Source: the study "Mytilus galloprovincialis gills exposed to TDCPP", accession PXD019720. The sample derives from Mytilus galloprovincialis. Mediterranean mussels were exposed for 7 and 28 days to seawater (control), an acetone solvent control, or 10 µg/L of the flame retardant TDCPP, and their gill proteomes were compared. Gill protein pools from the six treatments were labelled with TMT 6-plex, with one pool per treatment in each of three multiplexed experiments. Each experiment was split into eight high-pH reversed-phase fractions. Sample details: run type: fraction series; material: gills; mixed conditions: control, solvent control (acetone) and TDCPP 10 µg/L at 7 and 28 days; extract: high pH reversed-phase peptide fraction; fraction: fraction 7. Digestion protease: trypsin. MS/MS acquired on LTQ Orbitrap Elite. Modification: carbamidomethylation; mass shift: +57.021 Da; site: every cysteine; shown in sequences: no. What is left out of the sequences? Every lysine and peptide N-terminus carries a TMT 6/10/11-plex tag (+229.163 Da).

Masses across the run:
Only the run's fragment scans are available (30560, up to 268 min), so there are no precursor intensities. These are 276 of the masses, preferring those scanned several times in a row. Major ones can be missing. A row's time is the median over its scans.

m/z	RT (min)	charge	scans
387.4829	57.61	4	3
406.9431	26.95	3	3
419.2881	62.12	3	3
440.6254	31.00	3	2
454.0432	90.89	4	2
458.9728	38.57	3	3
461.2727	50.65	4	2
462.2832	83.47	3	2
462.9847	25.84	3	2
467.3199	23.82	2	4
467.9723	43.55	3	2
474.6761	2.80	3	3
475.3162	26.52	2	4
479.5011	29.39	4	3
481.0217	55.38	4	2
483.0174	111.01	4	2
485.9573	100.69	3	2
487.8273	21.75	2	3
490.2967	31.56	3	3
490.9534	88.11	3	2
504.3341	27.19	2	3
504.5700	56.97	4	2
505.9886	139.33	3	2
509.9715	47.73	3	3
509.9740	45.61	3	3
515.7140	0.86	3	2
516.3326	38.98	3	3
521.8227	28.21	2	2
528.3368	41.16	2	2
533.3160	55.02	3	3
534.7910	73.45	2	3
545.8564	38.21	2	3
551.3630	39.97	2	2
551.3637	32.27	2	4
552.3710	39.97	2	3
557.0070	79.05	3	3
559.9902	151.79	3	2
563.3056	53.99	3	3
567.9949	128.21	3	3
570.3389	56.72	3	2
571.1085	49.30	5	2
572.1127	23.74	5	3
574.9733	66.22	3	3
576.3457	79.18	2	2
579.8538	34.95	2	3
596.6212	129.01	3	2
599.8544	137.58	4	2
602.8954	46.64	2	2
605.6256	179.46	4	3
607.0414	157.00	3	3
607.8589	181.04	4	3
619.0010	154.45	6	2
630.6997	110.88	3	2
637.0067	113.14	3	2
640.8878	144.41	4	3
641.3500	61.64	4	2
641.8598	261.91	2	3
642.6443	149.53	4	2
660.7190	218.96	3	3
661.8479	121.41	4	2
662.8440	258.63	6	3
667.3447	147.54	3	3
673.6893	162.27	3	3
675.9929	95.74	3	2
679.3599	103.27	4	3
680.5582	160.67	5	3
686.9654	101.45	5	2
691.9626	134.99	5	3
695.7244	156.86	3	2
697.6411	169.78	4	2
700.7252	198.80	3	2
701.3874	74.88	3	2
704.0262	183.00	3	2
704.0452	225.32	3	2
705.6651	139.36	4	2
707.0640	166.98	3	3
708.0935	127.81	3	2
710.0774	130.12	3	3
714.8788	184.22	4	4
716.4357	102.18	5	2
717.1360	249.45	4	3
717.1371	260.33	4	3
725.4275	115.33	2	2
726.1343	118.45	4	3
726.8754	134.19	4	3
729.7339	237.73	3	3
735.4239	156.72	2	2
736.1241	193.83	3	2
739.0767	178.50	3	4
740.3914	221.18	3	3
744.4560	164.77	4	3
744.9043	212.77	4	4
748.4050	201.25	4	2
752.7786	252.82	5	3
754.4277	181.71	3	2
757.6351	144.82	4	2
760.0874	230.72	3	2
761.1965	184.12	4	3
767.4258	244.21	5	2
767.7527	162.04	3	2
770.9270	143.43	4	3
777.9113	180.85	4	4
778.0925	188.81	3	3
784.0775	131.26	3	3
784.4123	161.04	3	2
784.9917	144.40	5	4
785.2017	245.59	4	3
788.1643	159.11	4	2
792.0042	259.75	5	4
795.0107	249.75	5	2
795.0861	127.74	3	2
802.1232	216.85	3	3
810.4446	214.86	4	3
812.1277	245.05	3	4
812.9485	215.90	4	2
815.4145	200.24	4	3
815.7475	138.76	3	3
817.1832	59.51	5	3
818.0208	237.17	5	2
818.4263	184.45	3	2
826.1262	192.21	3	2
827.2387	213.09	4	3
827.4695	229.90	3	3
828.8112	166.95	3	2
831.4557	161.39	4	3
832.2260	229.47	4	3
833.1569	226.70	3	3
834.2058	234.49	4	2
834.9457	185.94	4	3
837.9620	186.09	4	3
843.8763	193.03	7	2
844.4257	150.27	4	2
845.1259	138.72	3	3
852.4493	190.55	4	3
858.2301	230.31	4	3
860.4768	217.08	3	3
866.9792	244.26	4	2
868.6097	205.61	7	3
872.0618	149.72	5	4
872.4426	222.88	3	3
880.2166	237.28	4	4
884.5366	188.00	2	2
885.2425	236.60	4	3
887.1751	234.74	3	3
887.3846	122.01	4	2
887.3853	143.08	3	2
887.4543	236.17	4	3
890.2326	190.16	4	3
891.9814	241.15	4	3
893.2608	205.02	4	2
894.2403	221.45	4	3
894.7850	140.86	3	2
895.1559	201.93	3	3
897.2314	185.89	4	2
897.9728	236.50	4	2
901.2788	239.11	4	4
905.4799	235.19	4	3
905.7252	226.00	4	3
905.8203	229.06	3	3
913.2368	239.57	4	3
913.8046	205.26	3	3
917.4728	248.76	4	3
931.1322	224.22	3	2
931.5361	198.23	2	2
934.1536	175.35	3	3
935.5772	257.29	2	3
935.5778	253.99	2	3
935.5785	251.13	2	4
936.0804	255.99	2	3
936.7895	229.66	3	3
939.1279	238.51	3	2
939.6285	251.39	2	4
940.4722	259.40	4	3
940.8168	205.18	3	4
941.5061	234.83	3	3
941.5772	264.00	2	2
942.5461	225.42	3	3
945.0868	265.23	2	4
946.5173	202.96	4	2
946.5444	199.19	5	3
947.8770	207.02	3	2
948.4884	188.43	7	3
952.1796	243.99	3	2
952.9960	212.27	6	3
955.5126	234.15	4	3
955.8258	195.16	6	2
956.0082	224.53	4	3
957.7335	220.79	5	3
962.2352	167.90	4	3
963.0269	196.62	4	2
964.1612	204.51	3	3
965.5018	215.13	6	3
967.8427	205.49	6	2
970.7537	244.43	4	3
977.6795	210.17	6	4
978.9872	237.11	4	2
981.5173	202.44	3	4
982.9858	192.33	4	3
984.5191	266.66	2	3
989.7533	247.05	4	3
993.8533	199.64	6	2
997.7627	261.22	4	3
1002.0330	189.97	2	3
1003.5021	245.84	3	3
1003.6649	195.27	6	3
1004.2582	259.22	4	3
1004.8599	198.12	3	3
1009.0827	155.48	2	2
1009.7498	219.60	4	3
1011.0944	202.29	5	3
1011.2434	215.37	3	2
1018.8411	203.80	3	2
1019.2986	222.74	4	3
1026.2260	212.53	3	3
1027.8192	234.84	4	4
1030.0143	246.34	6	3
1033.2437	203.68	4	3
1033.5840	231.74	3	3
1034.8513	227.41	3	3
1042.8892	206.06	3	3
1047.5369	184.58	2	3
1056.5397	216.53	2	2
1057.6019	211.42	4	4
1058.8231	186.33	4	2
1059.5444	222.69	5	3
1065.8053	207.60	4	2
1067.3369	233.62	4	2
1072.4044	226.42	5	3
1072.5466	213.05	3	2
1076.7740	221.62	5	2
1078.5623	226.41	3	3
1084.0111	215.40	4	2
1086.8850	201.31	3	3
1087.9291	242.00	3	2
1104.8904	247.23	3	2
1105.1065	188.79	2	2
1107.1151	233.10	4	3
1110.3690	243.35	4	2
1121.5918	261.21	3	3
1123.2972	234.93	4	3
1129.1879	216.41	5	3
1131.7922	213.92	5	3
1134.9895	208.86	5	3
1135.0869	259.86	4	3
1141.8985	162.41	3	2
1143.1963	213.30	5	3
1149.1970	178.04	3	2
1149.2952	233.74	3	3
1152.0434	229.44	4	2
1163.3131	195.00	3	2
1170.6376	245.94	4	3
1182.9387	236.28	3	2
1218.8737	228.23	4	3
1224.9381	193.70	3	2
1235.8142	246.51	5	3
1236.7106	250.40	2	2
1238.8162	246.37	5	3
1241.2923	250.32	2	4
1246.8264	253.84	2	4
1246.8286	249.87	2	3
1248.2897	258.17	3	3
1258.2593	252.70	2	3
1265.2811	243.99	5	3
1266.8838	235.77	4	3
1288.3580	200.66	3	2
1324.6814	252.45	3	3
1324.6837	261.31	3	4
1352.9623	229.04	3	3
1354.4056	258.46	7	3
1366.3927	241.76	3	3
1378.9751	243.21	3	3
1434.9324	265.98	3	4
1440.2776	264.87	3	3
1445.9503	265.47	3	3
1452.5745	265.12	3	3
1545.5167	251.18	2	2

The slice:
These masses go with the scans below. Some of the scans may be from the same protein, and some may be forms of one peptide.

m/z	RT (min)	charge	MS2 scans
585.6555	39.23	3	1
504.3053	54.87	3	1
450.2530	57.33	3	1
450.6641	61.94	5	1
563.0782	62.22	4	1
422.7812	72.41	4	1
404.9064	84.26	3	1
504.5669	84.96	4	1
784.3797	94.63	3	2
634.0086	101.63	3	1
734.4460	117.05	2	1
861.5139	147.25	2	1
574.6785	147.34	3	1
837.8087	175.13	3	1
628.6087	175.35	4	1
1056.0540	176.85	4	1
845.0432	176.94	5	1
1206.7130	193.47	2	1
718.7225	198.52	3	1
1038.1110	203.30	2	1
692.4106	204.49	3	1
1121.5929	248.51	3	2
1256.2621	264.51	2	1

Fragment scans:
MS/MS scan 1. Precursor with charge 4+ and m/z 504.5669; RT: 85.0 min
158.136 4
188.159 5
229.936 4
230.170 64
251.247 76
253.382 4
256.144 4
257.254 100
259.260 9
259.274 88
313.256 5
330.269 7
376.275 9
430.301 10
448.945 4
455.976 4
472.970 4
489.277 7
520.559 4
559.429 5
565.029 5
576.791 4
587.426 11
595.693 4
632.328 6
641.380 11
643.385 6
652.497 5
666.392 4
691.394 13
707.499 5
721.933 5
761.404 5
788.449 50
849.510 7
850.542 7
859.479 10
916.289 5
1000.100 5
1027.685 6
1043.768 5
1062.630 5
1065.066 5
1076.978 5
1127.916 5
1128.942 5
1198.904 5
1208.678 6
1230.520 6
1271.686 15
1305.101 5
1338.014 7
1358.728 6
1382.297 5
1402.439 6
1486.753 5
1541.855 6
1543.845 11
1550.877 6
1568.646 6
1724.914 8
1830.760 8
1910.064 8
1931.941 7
Potential peptides: {"KPDKAPWEK": "good, 90%"}
Protein: Winged helix-turn-helix domain-containing protein (MGAL_10B088903, A0A8B6G020)
Identified fragments: whole tag 230.170 | y4 788.449 | y3 691.394 | b1 587.426 | y5 859.479 | y1 376.275 | a1 559.429 | y7^2 666.392

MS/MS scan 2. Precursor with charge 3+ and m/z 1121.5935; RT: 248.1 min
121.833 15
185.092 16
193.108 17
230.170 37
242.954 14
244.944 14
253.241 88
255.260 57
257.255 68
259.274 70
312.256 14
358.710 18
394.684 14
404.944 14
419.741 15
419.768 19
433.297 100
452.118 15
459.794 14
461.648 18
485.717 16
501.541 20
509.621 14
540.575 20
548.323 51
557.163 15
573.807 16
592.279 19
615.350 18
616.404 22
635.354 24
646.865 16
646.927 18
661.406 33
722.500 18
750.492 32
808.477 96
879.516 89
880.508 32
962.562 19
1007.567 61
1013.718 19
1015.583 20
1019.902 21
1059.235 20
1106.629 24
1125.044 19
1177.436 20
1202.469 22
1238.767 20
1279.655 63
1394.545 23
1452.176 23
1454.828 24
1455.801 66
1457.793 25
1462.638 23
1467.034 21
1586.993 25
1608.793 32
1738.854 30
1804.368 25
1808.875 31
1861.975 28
Potential peptides: {"YKPDSDDLSEEAVTTFVQAFLDGK": "firm, 99%"}
Protein: Protein disulfide-isomerase (MGAL_10B011470, A0A8B6EJ02)
Identified fragments: y2 433.297 | y5 808.477 | y6 879.516 | y11 1455.801 | b7 1279.655 | y7 1007.567 | y3 548.323 | whole tag 230.170 | y4 661.406 | b2 750.492 | b10 1608.793 | b12 1808.875 | y8 1106.629 | b4 962.562 | a2 722.500 | b6-18^2 573.807

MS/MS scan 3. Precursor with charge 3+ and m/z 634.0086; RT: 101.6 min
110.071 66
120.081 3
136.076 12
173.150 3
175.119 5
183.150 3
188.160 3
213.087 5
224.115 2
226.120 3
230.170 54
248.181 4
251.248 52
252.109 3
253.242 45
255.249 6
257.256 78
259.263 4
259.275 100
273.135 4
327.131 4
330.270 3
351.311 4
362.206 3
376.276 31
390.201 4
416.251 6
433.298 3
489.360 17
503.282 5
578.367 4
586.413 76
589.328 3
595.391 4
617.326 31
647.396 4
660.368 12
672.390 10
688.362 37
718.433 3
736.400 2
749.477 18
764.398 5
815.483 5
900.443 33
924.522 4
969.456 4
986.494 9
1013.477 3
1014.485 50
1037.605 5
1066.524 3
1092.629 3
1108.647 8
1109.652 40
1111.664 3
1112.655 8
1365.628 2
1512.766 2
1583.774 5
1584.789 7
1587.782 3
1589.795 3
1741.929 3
Potential peptides: {"WSNAPDNHYPLK": "firm, 99%"}
Protein: Uncharacterized protein (MGAL_10B001656, A0A8B6HS02)
Identified fragments: y3 586.413 | imm. H 110.071 | whole tag 230.170 | b7 1014.485 | b4 688.362 | b6 900.443 | y1 376.276 | b3 617.326 | y4 749.477 | y2 489.360 | a4 660.368 | imm. Y 136.076 | a7 986.494 | b1 416.251 | int. PD 213.087 | b2 503.282 | int. PDN 327.131 | int. NH 252.109 | a3 589.328 | int. NH-28 224.115

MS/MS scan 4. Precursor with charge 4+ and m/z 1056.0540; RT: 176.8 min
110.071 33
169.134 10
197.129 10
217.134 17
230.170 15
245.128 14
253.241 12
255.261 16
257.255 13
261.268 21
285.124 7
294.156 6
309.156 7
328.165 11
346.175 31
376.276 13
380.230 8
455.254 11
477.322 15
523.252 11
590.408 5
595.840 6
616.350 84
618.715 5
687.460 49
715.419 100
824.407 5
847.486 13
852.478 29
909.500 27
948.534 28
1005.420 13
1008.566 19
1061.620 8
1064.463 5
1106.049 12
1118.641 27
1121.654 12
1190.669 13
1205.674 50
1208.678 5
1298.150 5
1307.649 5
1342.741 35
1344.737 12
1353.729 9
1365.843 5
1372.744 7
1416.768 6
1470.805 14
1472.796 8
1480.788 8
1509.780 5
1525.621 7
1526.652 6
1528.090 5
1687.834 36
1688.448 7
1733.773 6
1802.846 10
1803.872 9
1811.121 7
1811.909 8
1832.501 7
Potential peptides: {"VTADVHGVISYVPVPFTPPNVDGCQHSGLTCPLTK": "firm, 99%"}
Protein: Niemann-Pick C2 protein (MGAL_10B001793, A0A8B6F0S7)
Identified fragments: b5 715.419 | b4 616.350 | y9 1205.674 | y4 687.460 | y13 1687.834 | y10 1342.741 | imm. H 110.071 | int. PFT 346.175 | b6 852.478 | y6 948.534 | y8 1118.641 | b7 909.500 | b8 1008.566 | int. PF-28 217.134 | whole tag 230.170 | y2 477.322 | b12 1470.805 | int. PF 245.128 | y5 847.486 | y1 376.276 | b10-18 1190.669 | b9 1121.654 | b7^2 455.254 | int. PPNVD 523.252 | int. PFT-18 328.165 | int. VP 197.129 | int. VP-28 169.134 | y14 1802.846 | b11-18 1353.729 | y7 1061.620 | int. PPN 309.156 | b10-18^2 595.840 | int. VHG 294.156 | y3 590.408 | b10 1208.678

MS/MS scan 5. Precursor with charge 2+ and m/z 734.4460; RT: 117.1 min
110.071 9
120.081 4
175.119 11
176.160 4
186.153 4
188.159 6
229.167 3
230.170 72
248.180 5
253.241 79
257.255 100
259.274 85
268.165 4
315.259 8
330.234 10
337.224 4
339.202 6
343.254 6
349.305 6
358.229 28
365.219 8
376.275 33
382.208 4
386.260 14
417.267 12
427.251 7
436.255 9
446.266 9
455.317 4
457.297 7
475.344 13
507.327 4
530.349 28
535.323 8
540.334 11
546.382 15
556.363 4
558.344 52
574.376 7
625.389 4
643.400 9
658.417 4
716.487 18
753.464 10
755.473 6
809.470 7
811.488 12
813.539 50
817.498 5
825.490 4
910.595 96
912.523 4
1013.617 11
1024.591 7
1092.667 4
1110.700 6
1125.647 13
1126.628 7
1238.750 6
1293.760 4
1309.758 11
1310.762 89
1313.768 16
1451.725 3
Potential peptides: {"LGGVSPAVNVVAR": "good, 90%"}
Protein: Phosphotransferase (MGAL_10B045556, A0A8B6HFQ5)
Identified fragments: whole tag 230.170 | y5 558.344 | y12 1125.647 | b7 811.488 | y1 175.119 | b5 643.400 | a1 315.259 | b9 1024.591 | b3 457.297 | b1 343.254 | b5-18 625.389 | b4 556.363 | y9 912.523 | y8 825.490 | b12 1293.760

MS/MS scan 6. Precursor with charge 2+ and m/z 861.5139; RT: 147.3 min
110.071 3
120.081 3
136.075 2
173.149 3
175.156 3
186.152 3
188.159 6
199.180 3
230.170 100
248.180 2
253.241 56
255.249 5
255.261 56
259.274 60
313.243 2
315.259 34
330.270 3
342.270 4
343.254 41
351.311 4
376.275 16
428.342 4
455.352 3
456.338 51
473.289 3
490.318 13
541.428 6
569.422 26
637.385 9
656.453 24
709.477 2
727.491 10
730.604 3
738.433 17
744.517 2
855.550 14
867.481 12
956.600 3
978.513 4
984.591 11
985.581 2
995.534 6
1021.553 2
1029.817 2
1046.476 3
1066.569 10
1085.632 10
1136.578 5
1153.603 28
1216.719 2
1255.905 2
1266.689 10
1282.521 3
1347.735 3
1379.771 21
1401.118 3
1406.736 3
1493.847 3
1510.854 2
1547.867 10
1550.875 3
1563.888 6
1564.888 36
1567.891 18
Potential peptides: {"ILISAQETFNK": "firm, 99%"}
Protein: MICOS complex subunit MIC60 (MGAL_10B032260, A0A8B6F587)
Identified fragments: whole tag 230.170 | b2 456.338 | b1 343.254 | a1 315.259 | y8 1153.603 | b3 569.422 | b4 656.453 | y10 1379.771 | y4 738.433 | y1 376.275 | b6 855.550 | y2 490.318 | y5 867.481 | b7 984.591 | b5 727.491 | b8 1085.632 | y7 1066.569 | y9 1266.689 | y3 637.385 | y6 995.534 | a3 541.428 | y8-17 1136.578 | a2 428.342 | y6-17 978.513 | imm. F 120.081 | a7 956.600 | y2-17 473.289 | b5-18 709.477

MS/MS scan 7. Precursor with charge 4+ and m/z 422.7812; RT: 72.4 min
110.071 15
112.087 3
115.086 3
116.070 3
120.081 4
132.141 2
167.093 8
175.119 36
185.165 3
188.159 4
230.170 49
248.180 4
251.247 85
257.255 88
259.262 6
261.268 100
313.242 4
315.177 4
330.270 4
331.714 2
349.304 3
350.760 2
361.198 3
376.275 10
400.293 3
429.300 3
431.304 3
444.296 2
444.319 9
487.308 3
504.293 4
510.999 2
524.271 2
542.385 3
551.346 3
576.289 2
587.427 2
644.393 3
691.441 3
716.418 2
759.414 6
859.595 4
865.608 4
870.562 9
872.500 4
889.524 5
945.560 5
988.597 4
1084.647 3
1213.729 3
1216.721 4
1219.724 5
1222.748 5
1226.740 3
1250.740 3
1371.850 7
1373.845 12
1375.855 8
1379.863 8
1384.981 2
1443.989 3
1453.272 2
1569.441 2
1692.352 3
Potential peptides: {"KIVLDKER": "good, 90%"}
Protein: Actin (MGAL_10B016333, A0A8B6ERQ9)
Identified fragments: whole tag 230.170 | y1 175.119 | y4-17 759.414 | y5 889.524 | y5-17 872.500 | y6 988.597 | y3-17 644.393 | y7-17 1084.647 | b3^2 400.293 | imm. R-17 112.087 | y7^2 551.346 | b2^2 350.760 | b1 587.427

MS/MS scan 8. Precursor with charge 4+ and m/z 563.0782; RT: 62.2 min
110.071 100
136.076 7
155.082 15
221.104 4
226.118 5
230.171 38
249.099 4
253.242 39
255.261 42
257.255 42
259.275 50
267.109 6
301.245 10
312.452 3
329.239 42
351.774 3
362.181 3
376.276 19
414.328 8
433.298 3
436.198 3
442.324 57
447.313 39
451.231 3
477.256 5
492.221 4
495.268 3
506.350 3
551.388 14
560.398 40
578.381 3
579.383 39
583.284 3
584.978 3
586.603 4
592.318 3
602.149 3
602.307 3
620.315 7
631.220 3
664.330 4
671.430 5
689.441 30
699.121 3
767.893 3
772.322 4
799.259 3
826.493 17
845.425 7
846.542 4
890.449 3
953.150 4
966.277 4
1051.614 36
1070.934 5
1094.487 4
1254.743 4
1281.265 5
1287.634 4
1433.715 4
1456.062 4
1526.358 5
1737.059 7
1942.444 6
Potential peptides: {"VIHPGLQSHPQHELAK": "firm, 99%"}
Protein: cystathionine gamma-lyase (AM593_02859, A0A3L5TR45)
Identified fragments: imm. H 110.071 | b2 442.324 | b1 329.239 | y3 560.398 | b3 579.383 | y2 447.313 | whole tag 230.171 | y7 1051.614 | y4 689.441 | y1 376.276 | y5 826.493 | int. PG 155.082 | a3 551.388 | a1 301.245 | a2 414.328 | int. PGLQSH 620.315 | int. HE 267.109 | int. PQ 226.118 | y4-18 671.430 | int. PQHE 492.221 | int. HE-18 249.099 | b6 846.542 | int. HELA 451.231

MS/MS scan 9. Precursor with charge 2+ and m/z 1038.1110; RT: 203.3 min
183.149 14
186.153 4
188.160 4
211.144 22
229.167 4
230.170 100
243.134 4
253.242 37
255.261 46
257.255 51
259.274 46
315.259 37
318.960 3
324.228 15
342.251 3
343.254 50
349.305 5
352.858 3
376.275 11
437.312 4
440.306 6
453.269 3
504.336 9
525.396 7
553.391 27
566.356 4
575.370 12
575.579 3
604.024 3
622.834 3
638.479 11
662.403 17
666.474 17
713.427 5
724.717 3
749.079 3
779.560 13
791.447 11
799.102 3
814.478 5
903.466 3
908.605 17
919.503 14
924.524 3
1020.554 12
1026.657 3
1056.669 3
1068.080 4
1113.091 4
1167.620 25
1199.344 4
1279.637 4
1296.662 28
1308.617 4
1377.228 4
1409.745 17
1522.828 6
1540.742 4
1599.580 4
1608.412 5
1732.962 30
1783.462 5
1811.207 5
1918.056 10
Potential peptides: {"LPLIIEFTQESAQK": "firm, 99%"}
Protein: Protein disulfide-isomerase (MGAL_10B011470, A0A8B6EJ02)
Identified fragments: whole tag 230.170 | b1 343.254 | a1 315.259 | y13 1732.962 | y9 1296.662 | b3 553.391 | y8 1167.620 | int. PL 211.144 | b6 908.605 | y4 662.403 | b4 666.474 | y10 1409.745 | int. PLI 324.228 | int. PL-28 183.149 | y6 919.503 | b5 779.560 | y7 1020.554 | y3 575.370 | y1 376.275 | y5 791.447 | a4 638.479 | y2 504.336 | a3 525.396 | y11 1522.828 | b2 440.306 | int. PLIIEF 713.427 | y9-17 1279.637 | int. PLIIE 566.356 | int. PLII 437.312 | int. IE 243.134

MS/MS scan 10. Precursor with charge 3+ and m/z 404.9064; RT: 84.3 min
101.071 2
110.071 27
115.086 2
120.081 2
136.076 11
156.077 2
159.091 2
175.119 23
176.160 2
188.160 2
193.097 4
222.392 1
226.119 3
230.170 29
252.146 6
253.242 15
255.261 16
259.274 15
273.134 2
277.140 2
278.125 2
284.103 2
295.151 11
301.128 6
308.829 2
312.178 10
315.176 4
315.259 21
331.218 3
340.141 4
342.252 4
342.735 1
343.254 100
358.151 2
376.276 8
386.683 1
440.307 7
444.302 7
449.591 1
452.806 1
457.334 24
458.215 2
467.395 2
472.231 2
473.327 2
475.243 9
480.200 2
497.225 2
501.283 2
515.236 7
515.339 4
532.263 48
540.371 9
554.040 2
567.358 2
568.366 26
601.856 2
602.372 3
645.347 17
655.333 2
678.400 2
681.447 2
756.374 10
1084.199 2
Potential peptides: {"LPQIGYHR": "firm, 99%"}
Protein: Winged helix-turn-helix domain-containing protein (MGAL_10B088903, A0A8B6G020)
Identified fragments: b1 343.254 | y4 532.263 | whole tag 230.170 | imm. H 110.071 | b3 568.366 | y1 175.119 | a1 315.259 | y5 645.347 | y2-17 295.151 | imm. Y 136.076 | y6-17 756.374 | y2 312.178 | a3 540.371 | y3 475.243 | y4-17 515.236 | b2 440.307 | int. YH 301.128 | int. PQ 226.119 | imm. Q 101.071 | y3-17 458.215 | int. GYH 358.151 | int. YH-28 273.134 | b4 681.447

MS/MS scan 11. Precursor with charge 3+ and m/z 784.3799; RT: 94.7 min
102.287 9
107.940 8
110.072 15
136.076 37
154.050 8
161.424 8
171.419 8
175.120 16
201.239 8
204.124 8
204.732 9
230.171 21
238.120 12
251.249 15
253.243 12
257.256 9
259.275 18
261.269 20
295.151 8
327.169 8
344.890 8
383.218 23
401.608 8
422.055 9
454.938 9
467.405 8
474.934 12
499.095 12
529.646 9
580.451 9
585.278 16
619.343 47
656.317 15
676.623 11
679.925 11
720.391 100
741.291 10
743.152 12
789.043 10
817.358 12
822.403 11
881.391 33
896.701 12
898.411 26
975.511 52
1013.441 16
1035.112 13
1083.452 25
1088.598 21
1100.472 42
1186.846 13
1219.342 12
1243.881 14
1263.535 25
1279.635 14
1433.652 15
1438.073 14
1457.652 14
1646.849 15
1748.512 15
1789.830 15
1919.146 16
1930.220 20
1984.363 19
Potential peptides: {"QFNTPTGLYSDQNASDAHR": "firm, 99%"}
Protein: LIM domain-binding protein 3 (MGAL_10B062920, A0A8B6DNG4)
Identified fragments: b4 720.391 | b7 975.511 | b3 619.343 | y10 1100.472 | imm. Y 136.076 | y8-17 881.391 | y8 898.411 | y10-17 1083.452 | y11 1263.535 | y3 383.218 | b8 1088.598 | whole tag 230.171 | y1 175.120 | y9 1013.441 | y5 585.278 | imm. H 110.072 | y6 656.317 | y13 1433.652 | y2-17 295.151

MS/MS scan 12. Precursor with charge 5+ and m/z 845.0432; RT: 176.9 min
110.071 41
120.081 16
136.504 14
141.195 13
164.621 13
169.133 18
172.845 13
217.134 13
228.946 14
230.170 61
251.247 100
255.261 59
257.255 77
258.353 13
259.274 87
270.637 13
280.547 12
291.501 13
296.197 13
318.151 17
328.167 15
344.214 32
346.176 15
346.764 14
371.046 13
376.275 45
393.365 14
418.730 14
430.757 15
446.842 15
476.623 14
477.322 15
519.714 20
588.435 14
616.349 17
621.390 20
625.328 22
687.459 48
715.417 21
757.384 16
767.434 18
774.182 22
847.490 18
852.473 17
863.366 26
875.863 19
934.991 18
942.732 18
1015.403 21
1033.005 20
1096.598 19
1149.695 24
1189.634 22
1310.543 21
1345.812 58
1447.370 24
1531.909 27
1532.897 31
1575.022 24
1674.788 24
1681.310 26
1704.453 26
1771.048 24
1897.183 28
The same neutral mass as scan 4, at another charge and at about the same time. Shared peaks include that scan's b4, b5, b6, y1, y2, y4 and y5.
Potential peptides: {"VTADVHGVISYVPVPFTPPNVDGCQHSGLTCPLTK": "tentative, 60%"}
Protein: Niemann-Pick C2 protein (MGAL_10B001793, A0A8B6F0S7), if the peptide is right
Identified fragments: whole tag 230.170 | y4 687.459 | y1 376.275 | imm. H 110.071 | b5 715.417 | y5 847.490 | b6 852.473 | b4 616.349 | imm. F 120.081 | y2 477.322

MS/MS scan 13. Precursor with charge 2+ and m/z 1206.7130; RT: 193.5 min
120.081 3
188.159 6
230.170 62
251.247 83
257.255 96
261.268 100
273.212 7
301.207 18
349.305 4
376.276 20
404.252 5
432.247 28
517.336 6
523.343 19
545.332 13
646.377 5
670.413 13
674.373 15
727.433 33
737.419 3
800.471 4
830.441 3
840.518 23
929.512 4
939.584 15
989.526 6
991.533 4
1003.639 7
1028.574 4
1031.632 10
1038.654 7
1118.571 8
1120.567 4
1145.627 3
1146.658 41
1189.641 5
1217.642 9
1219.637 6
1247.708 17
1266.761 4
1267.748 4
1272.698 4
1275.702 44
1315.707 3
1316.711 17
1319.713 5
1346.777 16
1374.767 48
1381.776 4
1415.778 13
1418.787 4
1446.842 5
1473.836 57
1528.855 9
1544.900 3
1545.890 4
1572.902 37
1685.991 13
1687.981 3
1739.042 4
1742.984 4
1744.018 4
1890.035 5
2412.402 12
Potential peptides: {"AMIEKDEVVVIGFFK": "firm, 99%"}
Protein: Protein disulfide-isomerase (MGAL_10B011470, A0A8B6EJ02)
Identified fragments: whole tag 230.170 | b9 1473.836 | b8 1374.767 | b7 1275.702 | b6 1146.658 | b10 1572.902 | y4 727.433 | b2 432.247 | y5 840.518 | y1 376.276 | y2 523.343 | b1 301.207 | a7 1247.708 | a8 1346.777 | y6 939.584 | b4 674.373 | y3 670.413 | b3 545.332 | b11 1685.991 | precursor 2412.402 | b5 1031.632 | a1 273.212 | y7 1038.654 | a5 1003.639 | a3 517.336 | a2 404.252 | a4 646.377 | y9 1266.761 | y11 1739.042 | a10 M+1 1545.890 | a10 1544.900 | b9^2 737.419 | imm. F 120.081

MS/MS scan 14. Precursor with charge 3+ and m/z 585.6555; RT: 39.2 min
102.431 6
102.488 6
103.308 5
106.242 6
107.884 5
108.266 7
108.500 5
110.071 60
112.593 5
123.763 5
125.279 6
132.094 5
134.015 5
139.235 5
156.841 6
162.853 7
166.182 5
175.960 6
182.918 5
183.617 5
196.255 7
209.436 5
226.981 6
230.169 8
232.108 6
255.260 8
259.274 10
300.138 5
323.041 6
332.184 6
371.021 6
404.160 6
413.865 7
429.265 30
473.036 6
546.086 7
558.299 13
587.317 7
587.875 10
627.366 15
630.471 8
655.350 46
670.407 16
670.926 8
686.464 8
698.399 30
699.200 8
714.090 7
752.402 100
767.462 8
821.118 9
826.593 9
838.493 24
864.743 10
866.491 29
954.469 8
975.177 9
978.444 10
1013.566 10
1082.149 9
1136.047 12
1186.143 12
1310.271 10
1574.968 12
Potential peptides: {"AQPTAPAHPPASQPR": "firm, 99%"}
Protein: CHCH domain-containing protein (AM593_01621, A0A3L5TTZ7)
Identified fragments: y7 752.402 | imm. H 110.071 | y6 655.350 | b2 429.265 | b5 698.399 | b7 866.491 | a7 838.493 | a5 670.407 | b4 627.366 | y5 558.299 | whole tag 230.169

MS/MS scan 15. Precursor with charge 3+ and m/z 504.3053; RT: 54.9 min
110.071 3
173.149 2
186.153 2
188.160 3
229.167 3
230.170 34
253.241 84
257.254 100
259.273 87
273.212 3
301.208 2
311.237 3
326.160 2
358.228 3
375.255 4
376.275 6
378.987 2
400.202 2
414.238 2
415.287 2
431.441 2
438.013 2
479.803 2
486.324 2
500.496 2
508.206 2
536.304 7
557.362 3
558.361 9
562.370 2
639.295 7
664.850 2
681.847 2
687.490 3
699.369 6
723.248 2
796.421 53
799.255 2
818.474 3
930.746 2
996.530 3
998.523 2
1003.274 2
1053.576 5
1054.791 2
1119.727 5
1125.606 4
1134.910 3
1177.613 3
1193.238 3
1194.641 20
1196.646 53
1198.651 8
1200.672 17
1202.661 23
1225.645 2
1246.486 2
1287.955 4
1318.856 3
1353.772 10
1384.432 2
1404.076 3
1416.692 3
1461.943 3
Potential peptides: {"AGKPYCK": "good, 90%"}
Protein: LIM domain-binding protein 3 (MGAL_10B062920, A0A8B6DNG4)
Identified fragments: y4 796.421 | whole tag 230.170 | y2 536.304 | y1 376.275 | y3 699.369 | a3 687.490 | a1 273.212 | b2 358.228 | b1 301.208

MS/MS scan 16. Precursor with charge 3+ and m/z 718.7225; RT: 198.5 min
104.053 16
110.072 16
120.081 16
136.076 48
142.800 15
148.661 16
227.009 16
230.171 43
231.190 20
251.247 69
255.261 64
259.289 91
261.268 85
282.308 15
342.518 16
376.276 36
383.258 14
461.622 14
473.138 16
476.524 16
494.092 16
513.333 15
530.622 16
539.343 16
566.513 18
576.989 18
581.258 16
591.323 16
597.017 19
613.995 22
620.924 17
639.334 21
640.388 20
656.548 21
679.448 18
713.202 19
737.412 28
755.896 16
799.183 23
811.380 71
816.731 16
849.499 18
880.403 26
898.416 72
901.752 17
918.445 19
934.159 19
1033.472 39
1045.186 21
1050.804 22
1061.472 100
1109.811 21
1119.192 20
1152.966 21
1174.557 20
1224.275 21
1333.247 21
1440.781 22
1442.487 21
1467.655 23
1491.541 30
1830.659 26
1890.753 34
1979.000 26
Potential peptides: {"FFDGDSYIILNTYK": "firm, 99%"}
Protein: Actin-modulator (MGAL_10B082711, A0A8B6HGI4)
Identified fragments: b7 1061.472 | b6 898.416 | b5 811.380 | imm. Y 136.076 | whole tag 230.171 | y1 376.276 | y4-17 737.412 | b6-18 880.403 | y10-18 1440.781 | b3 639.334 | b8 1174.557 | y3 640.388 | y5-18 849.499 | imm. F 120.081 | y2 539.343

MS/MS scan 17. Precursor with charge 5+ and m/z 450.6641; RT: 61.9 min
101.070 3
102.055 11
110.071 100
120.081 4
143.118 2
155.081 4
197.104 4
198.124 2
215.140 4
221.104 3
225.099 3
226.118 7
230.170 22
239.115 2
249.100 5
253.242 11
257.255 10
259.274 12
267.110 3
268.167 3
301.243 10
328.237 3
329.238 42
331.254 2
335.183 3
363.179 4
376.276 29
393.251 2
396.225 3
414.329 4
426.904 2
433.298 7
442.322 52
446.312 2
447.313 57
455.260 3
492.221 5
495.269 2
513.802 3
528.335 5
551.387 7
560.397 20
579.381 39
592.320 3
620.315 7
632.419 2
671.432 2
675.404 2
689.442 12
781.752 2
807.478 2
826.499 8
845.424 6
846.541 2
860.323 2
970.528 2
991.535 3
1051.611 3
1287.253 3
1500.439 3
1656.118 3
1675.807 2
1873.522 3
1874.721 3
The same neutral mass as scan 8, in a different charge state and at about the same time. The peaks in common include scan 8's b3, b6, y1, y2, y3, y4, y5 and y7.
Potential peptides: {"VIHPGLQSHPQHELAK": "firm, 99%"}
Protein: cystathionine gamma-lyase (AM593_02859, A0A3L5TR45)
Identified fragments: imm. H 110.071 | y2 447.313 | b2 442.322 | b1 329.238 | b3 579.381 | y1 376.276 | whole tag 230.170 | y3 560.397 | y4 689.442 | imm. E 102.055 | a1 301.243 | y5 826.499 | int. PGLQSH 620.315 | a3 551.387 | int. PQ 226.118 | int. HE-18 249.100 | int. PQHE 492.221 | a2 414.329 | int. PG 155.081 | int. HPQ 363.179 | int. SH-28 197.104 | y7 1051.611 | int. PGLQ 396.225 | int. PGL 268.167 | int. HE 267.110 | imm. Q 101.070 | int. SH 225.099 | y4-18 671.432 | int. HE-28 239.115 | b6 846.541 | int. PQ-28 198.124

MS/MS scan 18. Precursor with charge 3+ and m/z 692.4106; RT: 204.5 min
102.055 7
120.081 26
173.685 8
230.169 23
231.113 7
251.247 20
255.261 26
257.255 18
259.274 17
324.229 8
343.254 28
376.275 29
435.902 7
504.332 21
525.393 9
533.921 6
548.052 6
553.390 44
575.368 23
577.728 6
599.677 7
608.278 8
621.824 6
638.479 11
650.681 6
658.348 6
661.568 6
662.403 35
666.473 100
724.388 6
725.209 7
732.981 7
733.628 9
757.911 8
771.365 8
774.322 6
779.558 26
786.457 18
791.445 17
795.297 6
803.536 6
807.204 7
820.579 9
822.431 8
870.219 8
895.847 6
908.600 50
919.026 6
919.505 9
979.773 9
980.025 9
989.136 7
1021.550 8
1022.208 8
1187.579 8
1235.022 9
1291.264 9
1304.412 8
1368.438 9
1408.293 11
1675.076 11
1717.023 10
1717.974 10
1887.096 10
Same neutral mass as scan 9, in a different charge state. Shared peaks include that scan's b5, b6, y1, y2, y3, y4, y5 and y6.
Potential peptides: {"LPLIIEFTQESAQK": "firm, 99%"}
Protein: Protein disulfide-isomerase (MGAL_10B011470, A0A8B6EJ02)
Identified fragments: b4 666.473 | b6 908.600 | b3 553.390 | y4 662.403 | y1 376.275 | b1 343.254 | b5 779.558 | imm. F 120.081 | y3 575.368 | whole tag 230.169 | y2 504.332 | y5 791.445 | a4 638.479 | a3 525.393 | y6 919.505 | int. PLI 324.229 | imm. E 102.055

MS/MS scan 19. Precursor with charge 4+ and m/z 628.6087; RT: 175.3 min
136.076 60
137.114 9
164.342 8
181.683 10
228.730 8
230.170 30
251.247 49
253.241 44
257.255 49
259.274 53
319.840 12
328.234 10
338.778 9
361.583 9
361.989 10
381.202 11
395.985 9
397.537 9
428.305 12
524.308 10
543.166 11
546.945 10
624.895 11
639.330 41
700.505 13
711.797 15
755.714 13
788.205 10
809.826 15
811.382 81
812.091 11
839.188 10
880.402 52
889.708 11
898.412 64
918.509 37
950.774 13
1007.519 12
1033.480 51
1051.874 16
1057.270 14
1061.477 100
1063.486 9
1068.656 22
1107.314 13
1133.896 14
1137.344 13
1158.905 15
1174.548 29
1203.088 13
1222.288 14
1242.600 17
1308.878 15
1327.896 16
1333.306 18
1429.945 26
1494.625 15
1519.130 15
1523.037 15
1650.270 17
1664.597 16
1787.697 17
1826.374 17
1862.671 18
Compared with scan 16, this peptide measures about 357.26 Da heavier. Recurring here: that scan's b3, b5, b6, b7 and b8.
Potential peptides: {"FFDGDSYIILNTYKK": "good, 90%"}
Protein: Actin-modulator (MGAL_10B082711, A0A8B6HGI4)
Identified fragments: b7 1061.477 | b5 811.382 | b6 898.412 | imm. Y 136.076 | b6-18 880.402 | a7 1033.480 | b3 639.330 | whole tag 230.170 | b8 1174.548 | b2 524.308

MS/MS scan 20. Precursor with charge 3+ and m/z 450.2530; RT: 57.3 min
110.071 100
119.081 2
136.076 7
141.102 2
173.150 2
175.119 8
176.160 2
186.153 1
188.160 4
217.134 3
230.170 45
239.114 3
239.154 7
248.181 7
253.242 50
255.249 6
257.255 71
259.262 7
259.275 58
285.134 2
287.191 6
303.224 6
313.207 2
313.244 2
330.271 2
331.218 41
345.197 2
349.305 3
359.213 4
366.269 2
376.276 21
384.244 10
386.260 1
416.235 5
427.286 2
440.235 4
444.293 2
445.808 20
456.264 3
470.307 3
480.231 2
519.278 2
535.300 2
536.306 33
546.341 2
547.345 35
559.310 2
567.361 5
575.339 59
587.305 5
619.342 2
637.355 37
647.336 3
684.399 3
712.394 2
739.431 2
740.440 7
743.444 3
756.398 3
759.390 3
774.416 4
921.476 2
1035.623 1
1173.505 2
Potential peptides: {"TPFHTCK": "firm, 99%"}
Protein: Niemann-Pick C2 protein (MGAL_10B001793, A0A8B6F0S7)
Identified fragments: imm. H 110.071 | b3 575.339 | whole tag 230.170 | b1 331.218 | y3 637.355 | a3 547.345 | y2 536.306 | y1 376.276 | a1 303.224 | y4 774.416 | y4-18 756.398 | int. HT 239.114 | a4 684.399 | y3-18 619.342 | b4 712.394 | y5 921.476 | int. FH 285.134 | y2-17 519.278

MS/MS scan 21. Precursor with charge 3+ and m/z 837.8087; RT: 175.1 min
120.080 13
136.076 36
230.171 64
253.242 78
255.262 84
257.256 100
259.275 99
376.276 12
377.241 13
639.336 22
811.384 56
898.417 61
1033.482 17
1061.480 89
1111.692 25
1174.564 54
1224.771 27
The same neutral mass as scan 19, at another charge and at about the same time. Recurring here: that scan's b3, b5, b6, b7 and b8.
Potential peptides: {"FFDGDSYIILNTYKK": "firm, 99%"}
Protein: Actin-modulator (MGAL_10B082711, A0A8B6HGI4)
Identified fragments: b7 1061.480 | whole tag 230.171 | b6 898.417 | b5 811.384 | b8 1174.564 | imm. Y 136.076 | y6 1224.771 | y5 1111.692 | b3 639.336 | a7 1033.482 | imm. F 120.080 | b1 377.241 | y1 376.276

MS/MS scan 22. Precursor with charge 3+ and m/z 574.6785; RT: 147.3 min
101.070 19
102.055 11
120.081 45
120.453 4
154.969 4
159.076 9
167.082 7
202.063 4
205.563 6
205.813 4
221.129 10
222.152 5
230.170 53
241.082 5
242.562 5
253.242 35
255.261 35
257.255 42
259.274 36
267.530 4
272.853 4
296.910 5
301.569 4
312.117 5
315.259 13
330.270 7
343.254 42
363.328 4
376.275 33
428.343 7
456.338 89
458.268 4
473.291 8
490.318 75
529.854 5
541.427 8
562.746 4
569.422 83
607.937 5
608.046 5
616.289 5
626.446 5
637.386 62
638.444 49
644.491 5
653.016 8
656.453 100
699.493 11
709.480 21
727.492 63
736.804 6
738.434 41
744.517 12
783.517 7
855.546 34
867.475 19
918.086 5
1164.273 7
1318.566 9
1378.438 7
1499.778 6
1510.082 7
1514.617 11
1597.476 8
Same neutral mass as scan 6, in a different charge state and at about the same time. The peaks in common include scan 6's b4, b5, b6, y1, y2, y3, y4 and y5.
Potential peptides: {"ILISAQETFNK": "firm, 99%"}
Protein: MICOS complex subunit MIC60 (MGAL_10B032260, A0A8B6F587)
Identified fragments: b4 656.453 | b2 456.338 | b3 569.422 | y2 490.318 | b5 727.492 | y3 637.386 | whole tag 230.170 | b4-18 638.444 | imm. F 120.081 | b1 343.254 | y4 738.434 | b6 855.546 | y1 376.275 | b5-18 709.480 | imm. Q 101.070 | y5 867.475 | a1 315.259 | imm. E 102.055 | a5 699.493 | int. SA 159.076 | a3 541.427 | y2-17 473.291 | a2 428.343

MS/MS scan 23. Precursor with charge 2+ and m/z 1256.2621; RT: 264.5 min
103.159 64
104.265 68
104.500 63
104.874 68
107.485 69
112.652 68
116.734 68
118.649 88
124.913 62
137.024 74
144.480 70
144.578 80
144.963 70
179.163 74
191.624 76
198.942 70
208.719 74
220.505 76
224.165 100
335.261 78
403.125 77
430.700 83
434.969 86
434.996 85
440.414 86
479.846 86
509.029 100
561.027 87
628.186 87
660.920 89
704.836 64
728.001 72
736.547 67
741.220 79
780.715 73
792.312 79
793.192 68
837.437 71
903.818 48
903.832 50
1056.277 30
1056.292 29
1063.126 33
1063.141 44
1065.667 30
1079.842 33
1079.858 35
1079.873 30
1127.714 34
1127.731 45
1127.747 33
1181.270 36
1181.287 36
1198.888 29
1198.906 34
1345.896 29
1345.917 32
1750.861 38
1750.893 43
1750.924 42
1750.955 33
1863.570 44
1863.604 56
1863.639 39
Potential peptides: unassigned

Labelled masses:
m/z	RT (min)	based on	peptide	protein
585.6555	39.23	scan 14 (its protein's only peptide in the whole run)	AQPTAPAHPPASQPR	CHCH domain-containing protein (A0A3L5TTZ7) (rests on one peptide)
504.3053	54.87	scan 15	AGKPYCK	LIM domain-binding protein 3 (A0A8B6DNG4)
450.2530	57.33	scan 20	TPFHTCK	Niemann-Pick C2 protein (A0A8B6F0S7)
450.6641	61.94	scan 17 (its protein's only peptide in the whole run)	VIHPGLQSHPQHELAK	cystathionine gamma-lyase (A0A3L5TR45) (rests on one peptide)
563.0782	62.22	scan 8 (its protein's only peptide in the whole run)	VIHPGLQSHPQHELAK	cystathionine gamma-lyase (A0A3L5TR45) (rests on one peptide)
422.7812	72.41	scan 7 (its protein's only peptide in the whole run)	KIVLDKER	Actin (A0A8B6ERQ9) (rests on one peptide)
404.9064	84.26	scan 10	LPQIGYHR	Winged helix-turn-helix domain-containing protein (A0A8B6G020)
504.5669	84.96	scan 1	KPDKAPWEK	Winged helix-turn-helix domain-containing protein (A0A8B6G020)
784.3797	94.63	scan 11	QFNTPTGLYSDQNASDAHR	LIM domain-binding protein 3 (A0A8B6DNG4)
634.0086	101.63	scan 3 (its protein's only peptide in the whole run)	WSNAPDNHYPLK	Uncharacterized protein (A0A8B6HS02) (rests on one peptide)
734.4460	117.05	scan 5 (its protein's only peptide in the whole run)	LGGVSPAVNVVAR	Phosphotransferase (A0A8B6HFQ5) (rests on one peptide)
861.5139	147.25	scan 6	ILISAQETFNK	MICOS complex subunit MIC60 (A0A8B6F587)
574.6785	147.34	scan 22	ILISAQETFNK	MICOS complex subunit MIC60 (A0A8B6F587)
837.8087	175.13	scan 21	FFDGDSYIILNTYKK	Actin-modulator (A0A8B6HGI4)
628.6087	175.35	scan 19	FFDGDSYIILNTYKK	Actin-modulator (A0A8B6HGI4)
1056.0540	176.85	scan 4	VTADVHGVISYVPVPFTPPNVDGCQHSGLTCPLTK	Niemann-Pick C2 protein (A0A8B6F0S7)
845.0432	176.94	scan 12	VTADVHGVISYVPVPFTPPNVDGCQHSGLTCPLTK (uncertain)	Niemann-Pick C2 protein (A0A8B6F0S7), if the peptide is right
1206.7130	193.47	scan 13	AMIEKDEVVVIGFFK	Protein disulfide-isomerase (A0A8B6EJ02)
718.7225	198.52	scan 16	FFDGDSYIILNTYK	Actin-modulator (A0A8B6HGI4)
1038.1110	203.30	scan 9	LPLIIEFTQESAQK	Protein disulfide-isomerase (A0A8B6EJ02)
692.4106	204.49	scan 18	LPLIIEFTQESAQK	Protein disulfide-isomerase (A0A8B6EJ02)
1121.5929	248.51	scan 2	YKPDSDDLSEEAVTTFVQAFLDGK	Protein disulfide-isomerase (A0A8B6EJ02)
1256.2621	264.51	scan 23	unknown	-

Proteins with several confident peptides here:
- Scans 1 and 10: 2 peptides of Winged helix-turn-helix domain-containing protein (MGAL_10B088903, A0A8B6G020). These scans cover residues 189-196 and 297-305 of its 459 residues.
- Scans 2, 9, 13 and 18: 3 peptides of Protein disulfide-isomerase (MGAL_10B011470, A0A8B6EJ02). These scans cover residues 144-158, 230-243 and 323-346 of its 497 residues.
- Scans 4 and 20: 2 peptides of Niemann-Pick C2 protein (MGAL_10B001793, A0A8B6F0S7). These scans cover residues 23-29 and 71-105 of its 151 residues. Scan 12 may belong here too.
- Scans 11 and 15: 2 peptides of LIM domain-binding protein 3 (MGAL_10B062920, A0A8B6DNG4). These scans cover residues 120-138 and 473-479 of its 483 residues.
- Scans 16, 19 and 21: 2 peptides of Actin-modulator (MGAL_10B082711, A0A8B6HGI4). These scans cover residues 69-83 of its 367 residues.